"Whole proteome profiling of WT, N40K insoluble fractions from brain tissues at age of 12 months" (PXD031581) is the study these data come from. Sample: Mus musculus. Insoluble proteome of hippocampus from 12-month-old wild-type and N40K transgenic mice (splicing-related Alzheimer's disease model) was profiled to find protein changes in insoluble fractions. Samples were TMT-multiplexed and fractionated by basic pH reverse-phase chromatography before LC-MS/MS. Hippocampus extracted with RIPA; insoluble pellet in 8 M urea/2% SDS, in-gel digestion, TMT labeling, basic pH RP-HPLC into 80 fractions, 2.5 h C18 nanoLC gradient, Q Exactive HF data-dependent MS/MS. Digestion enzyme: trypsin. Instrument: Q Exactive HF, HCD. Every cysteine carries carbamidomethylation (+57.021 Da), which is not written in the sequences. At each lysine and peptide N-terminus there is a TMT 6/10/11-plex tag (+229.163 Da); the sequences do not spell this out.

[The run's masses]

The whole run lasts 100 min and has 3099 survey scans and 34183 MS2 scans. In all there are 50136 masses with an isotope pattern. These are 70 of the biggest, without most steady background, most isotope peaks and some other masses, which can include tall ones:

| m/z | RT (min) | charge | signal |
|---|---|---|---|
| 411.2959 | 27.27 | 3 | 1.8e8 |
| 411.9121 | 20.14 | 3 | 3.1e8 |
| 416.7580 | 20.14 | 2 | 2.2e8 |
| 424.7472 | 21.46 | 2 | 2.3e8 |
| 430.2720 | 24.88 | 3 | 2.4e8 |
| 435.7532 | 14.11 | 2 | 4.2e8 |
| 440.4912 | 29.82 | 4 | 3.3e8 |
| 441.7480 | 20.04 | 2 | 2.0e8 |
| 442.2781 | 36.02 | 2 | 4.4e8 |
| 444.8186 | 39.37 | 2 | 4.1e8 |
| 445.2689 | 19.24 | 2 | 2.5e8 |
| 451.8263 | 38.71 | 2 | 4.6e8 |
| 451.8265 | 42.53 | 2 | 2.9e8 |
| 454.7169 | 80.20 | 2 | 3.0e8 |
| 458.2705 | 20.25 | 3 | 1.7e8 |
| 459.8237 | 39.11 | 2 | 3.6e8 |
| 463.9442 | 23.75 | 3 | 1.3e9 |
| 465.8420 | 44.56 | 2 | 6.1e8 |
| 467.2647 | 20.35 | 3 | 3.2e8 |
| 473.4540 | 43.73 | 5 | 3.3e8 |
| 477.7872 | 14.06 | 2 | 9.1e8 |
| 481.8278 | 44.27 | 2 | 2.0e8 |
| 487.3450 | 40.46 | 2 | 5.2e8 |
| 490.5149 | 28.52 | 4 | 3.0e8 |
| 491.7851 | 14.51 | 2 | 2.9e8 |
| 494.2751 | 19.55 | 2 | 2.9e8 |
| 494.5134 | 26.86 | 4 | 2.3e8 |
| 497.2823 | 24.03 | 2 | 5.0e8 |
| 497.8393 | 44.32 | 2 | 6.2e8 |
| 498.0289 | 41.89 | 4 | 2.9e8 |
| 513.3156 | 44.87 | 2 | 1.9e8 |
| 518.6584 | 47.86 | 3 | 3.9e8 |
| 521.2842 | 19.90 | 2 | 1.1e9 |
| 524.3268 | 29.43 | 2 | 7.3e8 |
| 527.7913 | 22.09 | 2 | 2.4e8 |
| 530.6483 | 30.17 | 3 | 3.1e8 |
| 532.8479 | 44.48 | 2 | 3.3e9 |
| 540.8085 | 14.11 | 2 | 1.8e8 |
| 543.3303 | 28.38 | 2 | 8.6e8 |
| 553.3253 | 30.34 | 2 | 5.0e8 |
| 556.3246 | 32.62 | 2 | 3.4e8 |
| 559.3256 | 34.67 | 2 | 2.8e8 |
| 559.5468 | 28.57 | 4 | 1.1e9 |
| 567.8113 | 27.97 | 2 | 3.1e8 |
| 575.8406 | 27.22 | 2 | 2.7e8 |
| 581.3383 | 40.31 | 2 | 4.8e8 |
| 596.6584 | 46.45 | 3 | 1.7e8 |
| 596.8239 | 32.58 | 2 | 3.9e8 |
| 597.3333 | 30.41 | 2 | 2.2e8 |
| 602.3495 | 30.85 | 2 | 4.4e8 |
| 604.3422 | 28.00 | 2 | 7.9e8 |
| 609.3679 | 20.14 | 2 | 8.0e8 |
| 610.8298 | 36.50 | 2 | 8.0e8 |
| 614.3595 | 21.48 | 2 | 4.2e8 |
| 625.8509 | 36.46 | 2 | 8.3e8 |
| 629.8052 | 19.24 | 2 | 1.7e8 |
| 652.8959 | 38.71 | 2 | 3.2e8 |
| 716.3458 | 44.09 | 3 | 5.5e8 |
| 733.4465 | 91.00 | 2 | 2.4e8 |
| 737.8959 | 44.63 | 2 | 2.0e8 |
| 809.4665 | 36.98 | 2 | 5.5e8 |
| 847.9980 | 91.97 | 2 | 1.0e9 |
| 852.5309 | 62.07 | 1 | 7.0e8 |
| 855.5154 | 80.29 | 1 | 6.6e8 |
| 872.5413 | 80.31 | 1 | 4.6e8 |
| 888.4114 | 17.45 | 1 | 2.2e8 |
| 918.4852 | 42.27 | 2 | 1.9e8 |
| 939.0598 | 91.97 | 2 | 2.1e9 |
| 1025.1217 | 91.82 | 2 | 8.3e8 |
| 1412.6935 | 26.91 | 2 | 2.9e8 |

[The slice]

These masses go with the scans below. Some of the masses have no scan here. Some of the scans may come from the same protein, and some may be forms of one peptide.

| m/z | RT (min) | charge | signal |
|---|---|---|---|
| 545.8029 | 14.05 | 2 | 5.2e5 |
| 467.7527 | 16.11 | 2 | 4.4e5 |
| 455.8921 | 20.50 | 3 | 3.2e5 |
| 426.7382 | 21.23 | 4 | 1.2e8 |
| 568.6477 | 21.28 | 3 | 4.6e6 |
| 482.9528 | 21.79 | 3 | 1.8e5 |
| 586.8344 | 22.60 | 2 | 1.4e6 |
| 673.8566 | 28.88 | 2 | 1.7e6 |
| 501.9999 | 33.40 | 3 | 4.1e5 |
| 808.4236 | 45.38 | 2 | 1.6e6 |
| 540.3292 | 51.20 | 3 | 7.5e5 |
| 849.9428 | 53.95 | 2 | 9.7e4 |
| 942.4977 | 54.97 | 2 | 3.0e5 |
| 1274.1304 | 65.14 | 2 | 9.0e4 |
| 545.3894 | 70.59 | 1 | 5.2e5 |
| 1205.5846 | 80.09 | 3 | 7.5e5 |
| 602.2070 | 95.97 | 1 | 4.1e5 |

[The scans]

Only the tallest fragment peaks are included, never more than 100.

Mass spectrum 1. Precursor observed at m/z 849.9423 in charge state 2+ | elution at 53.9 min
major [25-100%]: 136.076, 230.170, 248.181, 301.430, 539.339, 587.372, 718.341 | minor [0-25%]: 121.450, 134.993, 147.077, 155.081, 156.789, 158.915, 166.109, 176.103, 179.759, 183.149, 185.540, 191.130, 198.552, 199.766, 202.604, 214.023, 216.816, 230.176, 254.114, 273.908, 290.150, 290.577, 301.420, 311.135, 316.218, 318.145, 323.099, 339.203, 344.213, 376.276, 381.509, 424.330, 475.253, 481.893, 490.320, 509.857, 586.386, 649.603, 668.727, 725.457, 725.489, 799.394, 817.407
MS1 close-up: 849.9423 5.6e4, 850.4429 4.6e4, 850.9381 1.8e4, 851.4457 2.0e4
Peak labels: imm(Y) (136.08), intact tag (230.17), a1 (316.22), b1 (344.21), y1 (376.28), b2 (475.25), y2 (539.34), b4 (718.34), b5-H2O (799.39), b5 (817.41)
Sequence: NMQDVVEDYK
P(correct): 0.99

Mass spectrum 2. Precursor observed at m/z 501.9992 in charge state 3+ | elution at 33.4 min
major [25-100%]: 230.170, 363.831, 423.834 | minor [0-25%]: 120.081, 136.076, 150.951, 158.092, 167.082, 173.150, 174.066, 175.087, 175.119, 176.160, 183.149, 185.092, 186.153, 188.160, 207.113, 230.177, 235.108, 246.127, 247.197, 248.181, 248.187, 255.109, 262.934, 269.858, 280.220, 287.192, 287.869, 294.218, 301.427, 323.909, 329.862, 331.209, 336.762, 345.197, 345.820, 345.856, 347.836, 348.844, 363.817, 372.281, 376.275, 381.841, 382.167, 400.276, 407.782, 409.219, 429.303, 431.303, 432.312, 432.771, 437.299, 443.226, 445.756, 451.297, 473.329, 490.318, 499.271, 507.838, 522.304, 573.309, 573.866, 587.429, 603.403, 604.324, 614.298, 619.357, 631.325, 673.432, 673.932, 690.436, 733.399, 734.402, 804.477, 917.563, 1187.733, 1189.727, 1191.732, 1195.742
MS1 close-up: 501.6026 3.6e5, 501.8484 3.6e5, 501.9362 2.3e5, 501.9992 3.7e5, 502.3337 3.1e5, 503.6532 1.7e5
Peak labels: intact tag (230.17), b1^2+ (294.22), y1 (376.28), b3^2+ (407.78), b4^2+ (451.30), y2 (490.32), b5^2+ (507.84), b1 (587.43), y3 (603.40), y4 (690.44), y5 (804.48), y6 (917.56)
Sequence: KINSLNK
P(correct): 0.90

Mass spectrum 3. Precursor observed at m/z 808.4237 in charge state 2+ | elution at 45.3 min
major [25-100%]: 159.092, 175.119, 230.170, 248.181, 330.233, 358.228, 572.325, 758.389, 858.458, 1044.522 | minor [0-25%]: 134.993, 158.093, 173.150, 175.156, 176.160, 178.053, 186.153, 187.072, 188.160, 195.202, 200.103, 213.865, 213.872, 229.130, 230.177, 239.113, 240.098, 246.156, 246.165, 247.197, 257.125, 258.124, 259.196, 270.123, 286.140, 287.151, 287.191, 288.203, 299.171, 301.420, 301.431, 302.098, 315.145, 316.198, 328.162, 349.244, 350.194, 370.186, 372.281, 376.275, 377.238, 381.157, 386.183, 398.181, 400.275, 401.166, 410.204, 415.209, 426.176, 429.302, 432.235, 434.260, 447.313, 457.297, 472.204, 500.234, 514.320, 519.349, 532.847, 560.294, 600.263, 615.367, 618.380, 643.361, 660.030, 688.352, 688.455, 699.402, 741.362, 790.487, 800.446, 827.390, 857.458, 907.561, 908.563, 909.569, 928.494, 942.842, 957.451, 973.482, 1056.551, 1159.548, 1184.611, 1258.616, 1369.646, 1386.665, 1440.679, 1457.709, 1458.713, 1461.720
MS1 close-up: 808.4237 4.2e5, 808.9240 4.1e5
Peak labels: y1-NH3 (158.09), imm(W) (159.09), y1 (175.12), internal DA (187.07), internal AQ (200.10), y2-NH3 (229.13), intact tag (230.17), y2 (246.16), internal QQ (257.13), internal WA (258.12), internal VDA (286.14), internal QW-CO (287.15), internal VAQ (299.17), internal DAD (302.10), internal QW (315.15), internal AQQ (328.16), a1 (330.23), b1 (358.23), internal QWA (386.18), internal VDAD (401.17), y3-NH3 (415.21), a2 (429.30), y3 (432.24), b2 (457.30), y4 (560.29), b3 (572.33), a4 (615.37), b4 (643.36), y5 (688.35), b5-NH3 (741.36), b5 (758.39), b6 (857.46), y7 (858.46), b7 (928.49), y8 (973.48), y9 (1044.52), b8 (1056.55), y10 (1159.55), b9 (1184.61), y11 (1258.62)
Sequence: QVDADVAQQWAR
P(correct): 0.99

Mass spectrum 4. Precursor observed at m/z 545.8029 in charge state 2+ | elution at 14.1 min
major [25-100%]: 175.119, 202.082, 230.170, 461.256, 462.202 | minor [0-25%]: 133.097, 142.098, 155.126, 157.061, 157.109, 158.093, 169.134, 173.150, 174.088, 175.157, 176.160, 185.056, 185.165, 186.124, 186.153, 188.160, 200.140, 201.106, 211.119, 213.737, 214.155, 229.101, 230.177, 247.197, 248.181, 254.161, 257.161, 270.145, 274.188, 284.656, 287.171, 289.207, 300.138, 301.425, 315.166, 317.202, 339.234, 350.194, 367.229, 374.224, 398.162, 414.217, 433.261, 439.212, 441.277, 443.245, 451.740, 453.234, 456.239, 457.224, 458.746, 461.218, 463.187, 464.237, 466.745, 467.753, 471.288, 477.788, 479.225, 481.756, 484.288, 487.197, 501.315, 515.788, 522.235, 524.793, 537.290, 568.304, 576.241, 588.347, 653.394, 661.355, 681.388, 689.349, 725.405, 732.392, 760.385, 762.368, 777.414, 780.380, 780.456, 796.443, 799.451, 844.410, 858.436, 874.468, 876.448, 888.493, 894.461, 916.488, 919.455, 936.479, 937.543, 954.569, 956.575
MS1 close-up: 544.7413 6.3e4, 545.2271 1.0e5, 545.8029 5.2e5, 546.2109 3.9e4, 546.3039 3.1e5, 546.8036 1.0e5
Peak labels: y1-H2O (157.11), y1-NH3 (158.09), y1 (175.12), intact tag (230.17), a1 (289.21), internal PMA (300.14), b1 (317.20), b2 (374.22), a3 (433.26), b3-H2O (443.25), internal PMAR (456.24), b7^2+ (458.75), b3 (461.26), precursor-NH3^2+ (537.29), a5 (661.36), b5 (689.35), a6 (732.39), b6 (760.39), a7 (888.49), b7 (916.49)
Sequence: SGSPMARR
P(correct): 0.95

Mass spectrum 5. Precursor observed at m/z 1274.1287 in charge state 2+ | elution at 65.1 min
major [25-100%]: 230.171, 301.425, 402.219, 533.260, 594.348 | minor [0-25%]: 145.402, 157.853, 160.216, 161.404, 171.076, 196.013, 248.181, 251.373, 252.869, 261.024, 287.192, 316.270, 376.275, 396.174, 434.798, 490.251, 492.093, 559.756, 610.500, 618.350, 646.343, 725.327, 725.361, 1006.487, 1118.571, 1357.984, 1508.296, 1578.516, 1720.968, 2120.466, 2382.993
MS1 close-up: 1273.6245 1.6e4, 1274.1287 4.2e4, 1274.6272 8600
Peak labels: intact tag (230.17), b1 (287.19), y1 (376.28), b2 (402.22), b3 (533.26), y3 (594.35), a4 (618.35), b4 (646.34), b9 (1118.57)
Sequence: GDMISQSGLSN(+0.98)STESLDSMK at M+1
P(correct): 0.45
Not ruled out: GDMISQSGLSNSTESLDSMK at M+2 (0.40)

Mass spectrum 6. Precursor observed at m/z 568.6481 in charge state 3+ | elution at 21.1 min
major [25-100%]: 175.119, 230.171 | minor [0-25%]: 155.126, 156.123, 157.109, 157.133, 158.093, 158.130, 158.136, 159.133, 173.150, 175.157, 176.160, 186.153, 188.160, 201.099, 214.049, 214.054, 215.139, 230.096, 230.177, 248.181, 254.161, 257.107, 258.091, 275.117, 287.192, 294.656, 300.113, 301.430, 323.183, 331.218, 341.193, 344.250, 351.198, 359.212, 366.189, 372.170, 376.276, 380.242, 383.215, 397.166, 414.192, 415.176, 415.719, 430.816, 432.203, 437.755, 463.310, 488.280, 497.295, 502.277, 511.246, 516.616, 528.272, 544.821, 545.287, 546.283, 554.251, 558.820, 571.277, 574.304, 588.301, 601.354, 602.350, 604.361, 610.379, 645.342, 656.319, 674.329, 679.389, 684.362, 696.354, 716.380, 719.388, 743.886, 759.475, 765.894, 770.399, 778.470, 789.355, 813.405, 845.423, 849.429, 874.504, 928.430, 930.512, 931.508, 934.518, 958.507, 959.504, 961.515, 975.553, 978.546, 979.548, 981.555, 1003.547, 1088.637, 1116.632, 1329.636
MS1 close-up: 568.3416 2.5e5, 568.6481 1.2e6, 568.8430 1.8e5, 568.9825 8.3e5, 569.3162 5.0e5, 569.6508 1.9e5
Peak labels: y1-H2O (157.11), y1-NH3 (158.09), y1 (175.12), intact tag (230.17), b1 (287.19), y4^2+ (294.66), y2 (331.22), y5^2+ (351.20), b3^2+ (380.24), internal PCR (414.19), y6^2+ (415.72), b4^2+ (437.76), b5^2+ (502.28), b6^2+ (558.82), y4-NH3 (571.28), y4 (588.30), y5-NH3 (684.36), b3 (759.48), y6-NH3 (813.41), b4 (874.50), y7-NH3 (928.43), a5 (975.55), b5 (1003.55), a6 (1088.64), b6 (1116.63)
Sequence: GKDDEIPCRR
P(correct): 0.99

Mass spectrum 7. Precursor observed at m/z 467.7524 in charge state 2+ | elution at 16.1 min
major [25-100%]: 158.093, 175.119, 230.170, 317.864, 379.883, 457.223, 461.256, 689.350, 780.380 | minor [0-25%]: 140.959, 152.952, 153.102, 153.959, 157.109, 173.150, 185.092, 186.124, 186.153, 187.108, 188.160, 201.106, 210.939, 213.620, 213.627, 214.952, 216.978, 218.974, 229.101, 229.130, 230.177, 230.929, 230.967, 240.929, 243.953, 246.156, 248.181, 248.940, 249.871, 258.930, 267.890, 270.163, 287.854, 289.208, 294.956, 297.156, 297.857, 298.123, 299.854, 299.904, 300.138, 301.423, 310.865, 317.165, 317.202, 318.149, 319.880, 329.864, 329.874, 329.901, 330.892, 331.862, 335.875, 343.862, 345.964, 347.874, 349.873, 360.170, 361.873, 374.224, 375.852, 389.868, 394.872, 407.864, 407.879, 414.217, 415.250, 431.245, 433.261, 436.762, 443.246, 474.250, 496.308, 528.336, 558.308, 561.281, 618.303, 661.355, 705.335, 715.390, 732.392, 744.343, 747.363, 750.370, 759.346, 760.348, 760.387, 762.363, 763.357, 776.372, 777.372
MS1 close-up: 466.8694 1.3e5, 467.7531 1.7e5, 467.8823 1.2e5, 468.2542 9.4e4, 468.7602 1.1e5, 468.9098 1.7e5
Compared with scan 4, this peptide measures about 156.10 Da lighter. The peaks in common include that scan's b1, b2, b3, b5, b6 and y1.
Peak labels: y1-H2O (157.11), y1-NH3 (158.09), y1 (175.12), y2-NH3 (229.13), intact tag (230.17), y2 (246.16), a1 (289.21), internal PMA (300.14), b1 (317.20), y3-NH3 (360.17), b2 (374.22), a3 (433.26), b3-H2O (443.25), y4-NH3 (457.22), b3 (461.26), y4 (474.25), b4 (558.31), y5 (561.28), y6 (618.30), a5 (661.36), b5 (689.35), a6 (732.39), b6 (760.39)
Sequence: SGSPMAR
P(correct): 0.99

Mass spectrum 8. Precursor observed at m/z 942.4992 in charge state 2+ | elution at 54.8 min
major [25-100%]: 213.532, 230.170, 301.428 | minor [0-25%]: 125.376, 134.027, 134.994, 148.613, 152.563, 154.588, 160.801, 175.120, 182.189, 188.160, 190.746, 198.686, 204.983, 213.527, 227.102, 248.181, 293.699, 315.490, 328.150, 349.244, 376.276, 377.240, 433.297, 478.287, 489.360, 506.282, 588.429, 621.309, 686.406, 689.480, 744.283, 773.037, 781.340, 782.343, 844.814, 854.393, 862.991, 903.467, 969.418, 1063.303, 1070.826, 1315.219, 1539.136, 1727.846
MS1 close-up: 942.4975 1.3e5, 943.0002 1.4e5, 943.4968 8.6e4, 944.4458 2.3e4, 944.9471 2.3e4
Peak labels: intact tag (230.17), internal PET (328.15), a1 (349.24), y1 (376.28), b1 (377.24), a2 (478.29), y2 (489.36), b2 (506.28), y3 (588.43), b3 (621.31), y4 (689.48), b4 (781.34), b6 (969.42)
Sequence: FEDCTSPETVIK
P(correct): 0.99

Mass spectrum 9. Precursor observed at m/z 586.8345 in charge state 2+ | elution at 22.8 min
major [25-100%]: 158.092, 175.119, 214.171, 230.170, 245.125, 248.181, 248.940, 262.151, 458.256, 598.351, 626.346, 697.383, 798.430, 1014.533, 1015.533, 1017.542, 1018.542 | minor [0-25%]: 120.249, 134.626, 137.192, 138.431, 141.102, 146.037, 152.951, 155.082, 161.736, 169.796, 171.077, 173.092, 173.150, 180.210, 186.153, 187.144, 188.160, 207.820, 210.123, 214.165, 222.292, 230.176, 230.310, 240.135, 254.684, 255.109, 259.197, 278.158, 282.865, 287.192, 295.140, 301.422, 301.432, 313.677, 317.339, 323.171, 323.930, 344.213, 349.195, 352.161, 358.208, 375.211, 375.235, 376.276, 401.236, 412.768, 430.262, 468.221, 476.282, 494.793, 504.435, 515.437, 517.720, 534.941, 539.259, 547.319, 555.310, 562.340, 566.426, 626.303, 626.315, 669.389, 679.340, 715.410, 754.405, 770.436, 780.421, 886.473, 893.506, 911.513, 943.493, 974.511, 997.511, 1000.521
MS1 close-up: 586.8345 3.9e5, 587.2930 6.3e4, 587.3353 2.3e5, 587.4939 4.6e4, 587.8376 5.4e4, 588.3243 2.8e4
Peak labels: y1-NH3 (158.09), y1 (175.12), intact tag (230.17), internal PAA (240.14), y2-NH3 (245.13), a1 (259.20), y2 (262.15), b1 (287.19), b2 (344.21), y7^2+ (358.21), y3 (375.24), b3 (401.24), a4 (430.26), b4 (458.26), y4 (476.28), y5 (547.32), b5 (555.31), a6 (598.35), b6 (626.35), a7 (669.39), b7 (697.38), y7 (715.41), a8 (770.44), b8-H2O (780.42), b8 (798.43), y10 (886.47), b9-H2O (893.51), b9 (911.51)
Sequence: GGGGPAATLSR
P(correct): 0.99

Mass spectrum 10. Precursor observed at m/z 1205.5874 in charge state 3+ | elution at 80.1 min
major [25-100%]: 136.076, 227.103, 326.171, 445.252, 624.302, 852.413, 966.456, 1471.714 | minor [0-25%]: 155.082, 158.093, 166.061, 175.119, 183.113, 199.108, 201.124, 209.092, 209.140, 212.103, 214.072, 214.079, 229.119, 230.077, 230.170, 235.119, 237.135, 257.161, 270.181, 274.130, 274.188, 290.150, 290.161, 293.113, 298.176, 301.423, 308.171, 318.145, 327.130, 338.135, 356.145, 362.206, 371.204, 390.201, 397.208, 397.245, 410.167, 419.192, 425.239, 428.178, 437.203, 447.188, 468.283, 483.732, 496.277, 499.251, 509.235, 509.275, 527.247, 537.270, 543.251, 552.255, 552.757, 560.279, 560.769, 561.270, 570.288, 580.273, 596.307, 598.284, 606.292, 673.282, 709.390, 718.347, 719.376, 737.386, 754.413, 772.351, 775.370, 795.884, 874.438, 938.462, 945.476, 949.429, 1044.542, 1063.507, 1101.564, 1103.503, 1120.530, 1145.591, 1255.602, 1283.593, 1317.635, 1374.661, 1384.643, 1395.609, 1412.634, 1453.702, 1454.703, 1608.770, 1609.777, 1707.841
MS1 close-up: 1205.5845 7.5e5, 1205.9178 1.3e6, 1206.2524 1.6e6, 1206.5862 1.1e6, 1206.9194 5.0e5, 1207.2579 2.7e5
Peak labels: imm(Y) (136.08), internal PG (155.08), y1-NH3 (158.09), y1 (175.12), internal SI-H2O (183.11), internal EP-CO (199.11), internal SI (201.12), internal EP-H2O (209.09), internal VH-CO (209.14), internal NP (212.10), internal EP (227.10), internal ID (229.12), internal DN (230.08), intact tag (230.17), internal HP (235.12), internal VH (237.14), y2-NH3 (257.16), internal VVA (270.18), y2 (274.19), internal YE (293.11), internal AVH (308.17), internal PGY (318.15), internal PEV (326.17), internal DNP (327.13), internal EPE-H2O (338.14), internal EPE (356.15), a1 (362.21), y3-NH3 (371.20), b1 (390.20), internal PEVV (425.24), internal PGGDT (428.18), y4 (445.25), internal PGYE (447.19), internal PEVVA (496.28), a2 (509.28), internal PGGDTV (527.25), b2 (537.27), y5-NH3 (543.25), y5 (560.28), a3 (596.31), b3-H2O (606.29), b3 (624.30), internal PGYEPE (673.28), a4 (709.39), y7 (718.35), b4-H2O (719.38), b4 (737.39), y8 (775.37), y17-H2O^2+ (795.88), b5 (852.41), y9 (874.44), a6 (938.46), y10 (945.48), b6-NH3 (949.43), b6 (966.46), y11 (1044.54), b7 (1063.51), b8-NH3 (1103.50), b8 (1120.53), y12 (1145.59), a9 (1255.60), b9 (1283.59), y14 (1317.64), y15 (1374.66), a10 (1384.64), b10-NH3 (1395.61), b10 (1412.63), y16-H2O (1453.70), y16-H2O 13C (1454.70), y16 (1471.71), y17 (1608.77), y17 13C (1609.78), y18 (1707.84)
Sequence: CFSIDNPGYEPEVVAVHPGGDTVAVGGTDGNVR
P(correct): 0.99

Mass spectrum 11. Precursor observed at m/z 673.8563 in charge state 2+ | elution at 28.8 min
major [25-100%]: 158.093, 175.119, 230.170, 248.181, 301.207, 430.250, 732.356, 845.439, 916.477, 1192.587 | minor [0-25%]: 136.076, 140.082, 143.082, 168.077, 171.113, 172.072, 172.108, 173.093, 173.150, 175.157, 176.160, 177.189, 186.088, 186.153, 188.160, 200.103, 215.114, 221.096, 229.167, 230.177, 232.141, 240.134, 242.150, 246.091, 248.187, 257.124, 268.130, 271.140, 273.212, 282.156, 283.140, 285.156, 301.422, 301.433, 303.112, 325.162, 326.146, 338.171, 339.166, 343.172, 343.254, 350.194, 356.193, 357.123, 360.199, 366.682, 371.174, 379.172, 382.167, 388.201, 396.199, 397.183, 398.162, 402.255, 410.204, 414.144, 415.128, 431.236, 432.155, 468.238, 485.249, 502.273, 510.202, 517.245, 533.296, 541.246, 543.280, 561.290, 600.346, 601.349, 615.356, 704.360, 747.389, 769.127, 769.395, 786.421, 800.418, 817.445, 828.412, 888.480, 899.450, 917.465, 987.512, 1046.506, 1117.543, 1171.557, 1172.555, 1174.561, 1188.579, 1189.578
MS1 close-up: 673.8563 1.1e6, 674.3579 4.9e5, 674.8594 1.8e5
Peak labels: internal AA (143.08), y1-NH3 (158.09), internal GL (171.11), internal NG (172.07), internal AQ-CO (172.11), y1 (175.12), internal QG (186.09), internal AQ (200.10), y2-NH3 (215.11), intact tag (230.17), y2 (232.14), internal GLA (242.15), internal MN (246.09), internal AQG (257.12), internal AAQ (271.14), a1 (273.21), internal NGL (285.16), b1 (301.21), internal MNG (303.11), y3-NH3 (343.17), internal NGLA (356.19), y3 (360.20), a2 (402.26), b2 (430.25), y4 (431.24), internal EMNG (432.16), y5-NH3 (485.25), y5 (502.27), a3 (533.30), b3-H2O (543.28), b3 (561.29), y6 (615.36), a5 (704.36), b5 (732.36), y8-NH3 (769.40), y8 (786.42), a6 (817.45), b6-NH3 (828.41), b6 (845.44), a7 (888.48), b7-NH3 (899.45), b7 (916.48), y9 (917.47), b8 (987.51), y10 (1046.51)
Sequence: AEMNGLAAQGR
P(correct): 0.99

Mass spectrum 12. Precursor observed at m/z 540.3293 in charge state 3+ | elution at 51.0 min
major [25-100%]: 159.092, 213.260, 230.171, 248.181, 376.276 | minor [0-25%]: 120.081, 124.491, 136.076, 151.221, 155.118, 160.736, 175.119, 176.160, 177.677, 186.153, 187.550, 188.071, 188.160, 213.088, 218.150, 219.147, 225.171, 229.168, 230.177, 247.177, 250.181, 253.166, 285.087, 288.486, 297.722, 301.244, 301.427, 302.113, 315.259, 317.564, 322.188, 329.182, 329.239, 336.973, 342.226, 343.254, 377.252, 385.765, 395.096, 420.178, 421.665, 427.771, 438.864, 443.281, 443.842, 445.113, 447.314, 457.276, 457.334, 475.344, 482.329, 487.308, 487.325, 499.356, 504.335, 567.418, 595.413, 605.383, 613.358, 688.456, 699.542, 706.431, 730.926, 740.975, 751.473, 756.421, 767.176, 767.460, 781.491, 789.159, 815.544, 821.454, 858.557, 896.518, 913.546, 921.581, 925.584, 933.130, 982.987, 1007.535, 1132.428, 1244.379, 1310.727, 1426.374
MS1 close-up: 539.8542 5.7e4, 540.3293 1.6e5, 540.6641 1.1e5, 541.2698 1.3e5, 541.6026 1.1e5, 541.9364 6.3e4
Peak labels: imm(W) (159.09), intact tag (230.17), b2^2+ (250.18), a1 (315.26), b1 (343.25), y1 (376.28), b5^2+ (457.28), b2-NH3 (482.33), y2-NH3 (487.31), b2 (499.36), y2 (504.34), b3-NH3 (595.41), y3 (605.38), y4 (706.43), b4-NH3 (781.49), y5 (821.45), b5-NH3 (896.52), b5 (913.55), y6 (1007.54)
Sequence: LRIWDTTQK
P(correct): 0.99

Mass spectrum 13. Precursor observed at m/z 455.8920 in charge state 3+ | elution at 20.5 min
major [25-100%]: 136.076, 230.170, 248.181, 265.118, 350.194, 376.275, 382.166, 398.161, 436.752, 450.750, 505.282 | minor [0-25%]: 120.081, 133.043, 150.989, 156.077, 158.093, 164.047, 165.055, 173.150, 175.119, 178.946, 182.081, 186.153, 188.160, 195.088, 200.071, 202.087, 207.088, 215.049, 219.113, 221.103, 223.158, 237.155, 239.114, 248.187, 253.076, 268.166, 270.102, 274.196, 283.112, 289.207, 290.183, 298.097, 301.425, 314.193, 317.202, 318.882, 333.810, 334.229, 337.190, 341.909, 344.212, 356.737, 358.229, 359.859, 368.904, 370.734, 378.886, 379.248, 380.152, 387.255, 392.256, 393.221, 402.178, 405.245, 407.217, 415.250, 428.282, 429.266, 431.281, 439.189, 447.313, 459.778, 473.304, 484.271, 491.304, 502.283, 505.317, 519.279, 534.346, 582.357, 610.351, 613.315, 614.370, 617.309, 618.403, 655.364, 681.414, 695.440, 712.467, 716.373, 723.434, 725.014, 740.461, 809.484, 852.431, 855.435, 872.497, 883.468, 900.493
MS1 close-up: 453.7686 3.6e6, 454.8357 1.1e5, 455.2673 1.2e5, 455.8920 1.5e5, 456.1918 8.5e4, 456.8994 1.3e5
Peak labels: imm(C(cam)) (133.04), imm(Y) (136.08), y1 (182.08), intact tag (230.17), b2^2+ (237.16), y2-CH4SO (265.12), a1 (289.21), b4^2+ (314.19), b1 (317.20), b5^2+ (370.73), y3-CH4SO (402.18), b6^2+ (450.75), b2 (473.30), b7^2+ (519.28), b4-NH3 (610.35), a5 (712.47), b5-NH3 (723.43), b5 (740.46), a6 (872.50), b6-NH3 (883.47), b6 (900.49)
Sequence: SRPGLCHM(+15.99)Y
P(correct): 0.70

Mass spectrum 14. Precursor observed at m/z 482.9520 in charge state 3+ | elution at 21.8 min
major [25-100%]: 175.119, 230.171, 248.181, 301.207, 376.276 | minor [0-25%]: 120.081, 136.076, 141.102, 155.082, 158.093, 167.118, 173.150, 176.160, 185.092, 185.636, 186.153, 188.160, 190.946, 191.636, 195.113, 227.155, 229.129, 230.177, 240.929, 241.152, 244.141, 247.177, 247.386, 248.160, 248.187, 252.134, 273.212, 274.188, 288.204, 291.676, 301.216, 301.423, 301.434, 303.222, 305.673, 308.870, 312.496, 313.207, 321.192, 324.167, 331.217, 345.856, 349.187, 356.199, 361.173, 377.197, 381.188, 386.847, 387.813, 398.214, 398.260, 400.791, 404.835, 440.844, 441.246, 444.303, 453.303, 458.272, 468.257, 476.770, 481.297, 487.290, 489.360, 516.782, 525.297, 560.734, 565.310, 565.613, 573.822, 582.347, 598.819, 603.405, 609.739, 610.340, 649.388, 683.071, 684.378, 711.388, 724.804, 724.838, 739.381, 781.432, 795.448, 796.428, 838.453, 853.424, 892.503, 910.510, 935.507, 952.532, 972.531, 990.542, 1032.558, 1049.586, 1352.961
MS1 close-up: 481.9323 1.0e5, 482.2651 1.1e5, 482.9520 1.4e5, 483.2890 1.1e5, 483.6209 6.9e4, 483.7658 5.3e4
Peak labels: internal PG (155.08), y1-NH3 (158.09), internal PP-CO (167.12), y1 (175.12), internal PS (185.09), internal PP (195.11), intact tag (230.17), internal SR (244.14), internal PPG (252.13), a1 (273.21), y2 (274.19), b1 (301.21), internal PPPG (349.19), internal GPSR (398.21), b2 (398.26), y4-NH3 (441.25), y4 (458.27), y9-NH3^2+ (468.26), y9^2+ (476.77), y10-NH3^2+ (516.78), y10^2+ (525.30), y11-NH3^2+ (565.31), y11^2+ (573.82), b5 (649.39), y6-NH3 (684.38), y7-NH3 (781.43), y8-NH3 (838.45), y9-NH3 (935.51), y9 (952.53), y10-NH3 (1032.56), y10 (1049.59)
Sequence: APPPGPSRPSVR
P(correct): 0.95

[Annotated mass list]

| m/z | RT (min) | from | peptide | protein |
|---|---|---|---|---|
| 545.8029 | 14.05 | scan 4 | SGSPMARR | Mbp (or a close relative) |
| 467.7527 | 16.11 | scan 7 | SGSPMAR | Mbp (or a close relative) |
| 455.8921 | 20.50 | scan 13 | SRPGLCHM(+15.99)Y (uncertain) | Mbp, if the peptide is right |
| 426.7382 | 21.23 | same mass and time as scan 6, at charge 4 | GKDDEIPCRR | Dlgap1 |
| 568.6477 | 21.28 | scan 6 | GKDDEIPCRR | Dlgap1 |
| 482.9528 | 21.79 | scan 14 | APPPGPSRPSVR | Arvcf |
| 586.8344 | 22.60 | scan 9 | GGGGPAATLSR | Arvcf |
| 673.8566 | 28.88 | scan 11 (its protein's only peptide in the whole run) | AEMNGLAAQGR | Aldoc (rests on one peptide) |
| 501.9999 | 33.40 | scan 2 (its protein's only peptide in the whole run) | KINSLNK | Kifbp (rests on one peptide) |
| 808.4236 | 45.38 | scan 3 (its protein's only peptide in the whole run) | QVDADVAQQWAR | Nkiras1 (rests on one peptide) |
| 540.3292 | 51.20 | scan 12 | LRIWDTTQK | Wdr1 |
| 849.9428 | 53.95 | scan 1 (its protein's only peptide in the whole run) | NMQDVVEDYK | Krt77 (or a close relative), a contaminant (rests on one peptide) |
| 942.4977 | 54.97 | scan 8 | FEDCTSPETVIK | Dhx8 |
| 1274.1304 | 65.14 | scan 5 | GDMISQSGLSN(+0.98)STESLDSMK at M+1 (uncertain) | Dlgap1 |
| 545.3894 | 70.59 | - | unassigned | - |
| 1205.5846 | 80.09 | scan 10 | CFSIDNPGYEPEVVAVHPGGDTVAVGGTDGNVR | Wdr1 |
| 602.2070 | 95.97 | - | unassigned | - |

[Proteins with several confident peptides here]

- Scans 4 and 7: 2 peptides of Isoform 4 of Myelin basic protein (Mbp, P04370-4). These scans cover residues 188-195 of its 195 residues. Each could also come from a close relative. Scan 13 may belong here too.
- Scans 5 and 6: 2 peptides of Disks large-associated protein 1 (Dlgap1, Q9D415). These scans cover residues 338-347 and 594-613 of its 992 residues.
- Scans 9 and 14: 2 peptides of Splicing regulator ARVCF (Arvcf, P98203). These scans cover residues 172-182 and 934-945 of its 962 residues.
- Scans 10 and 12: 2 peptides of WD repeat-containing protein 1 (Wdr1, O88342). These scans cover residues 82-90 and 438-470 of its 606 residues.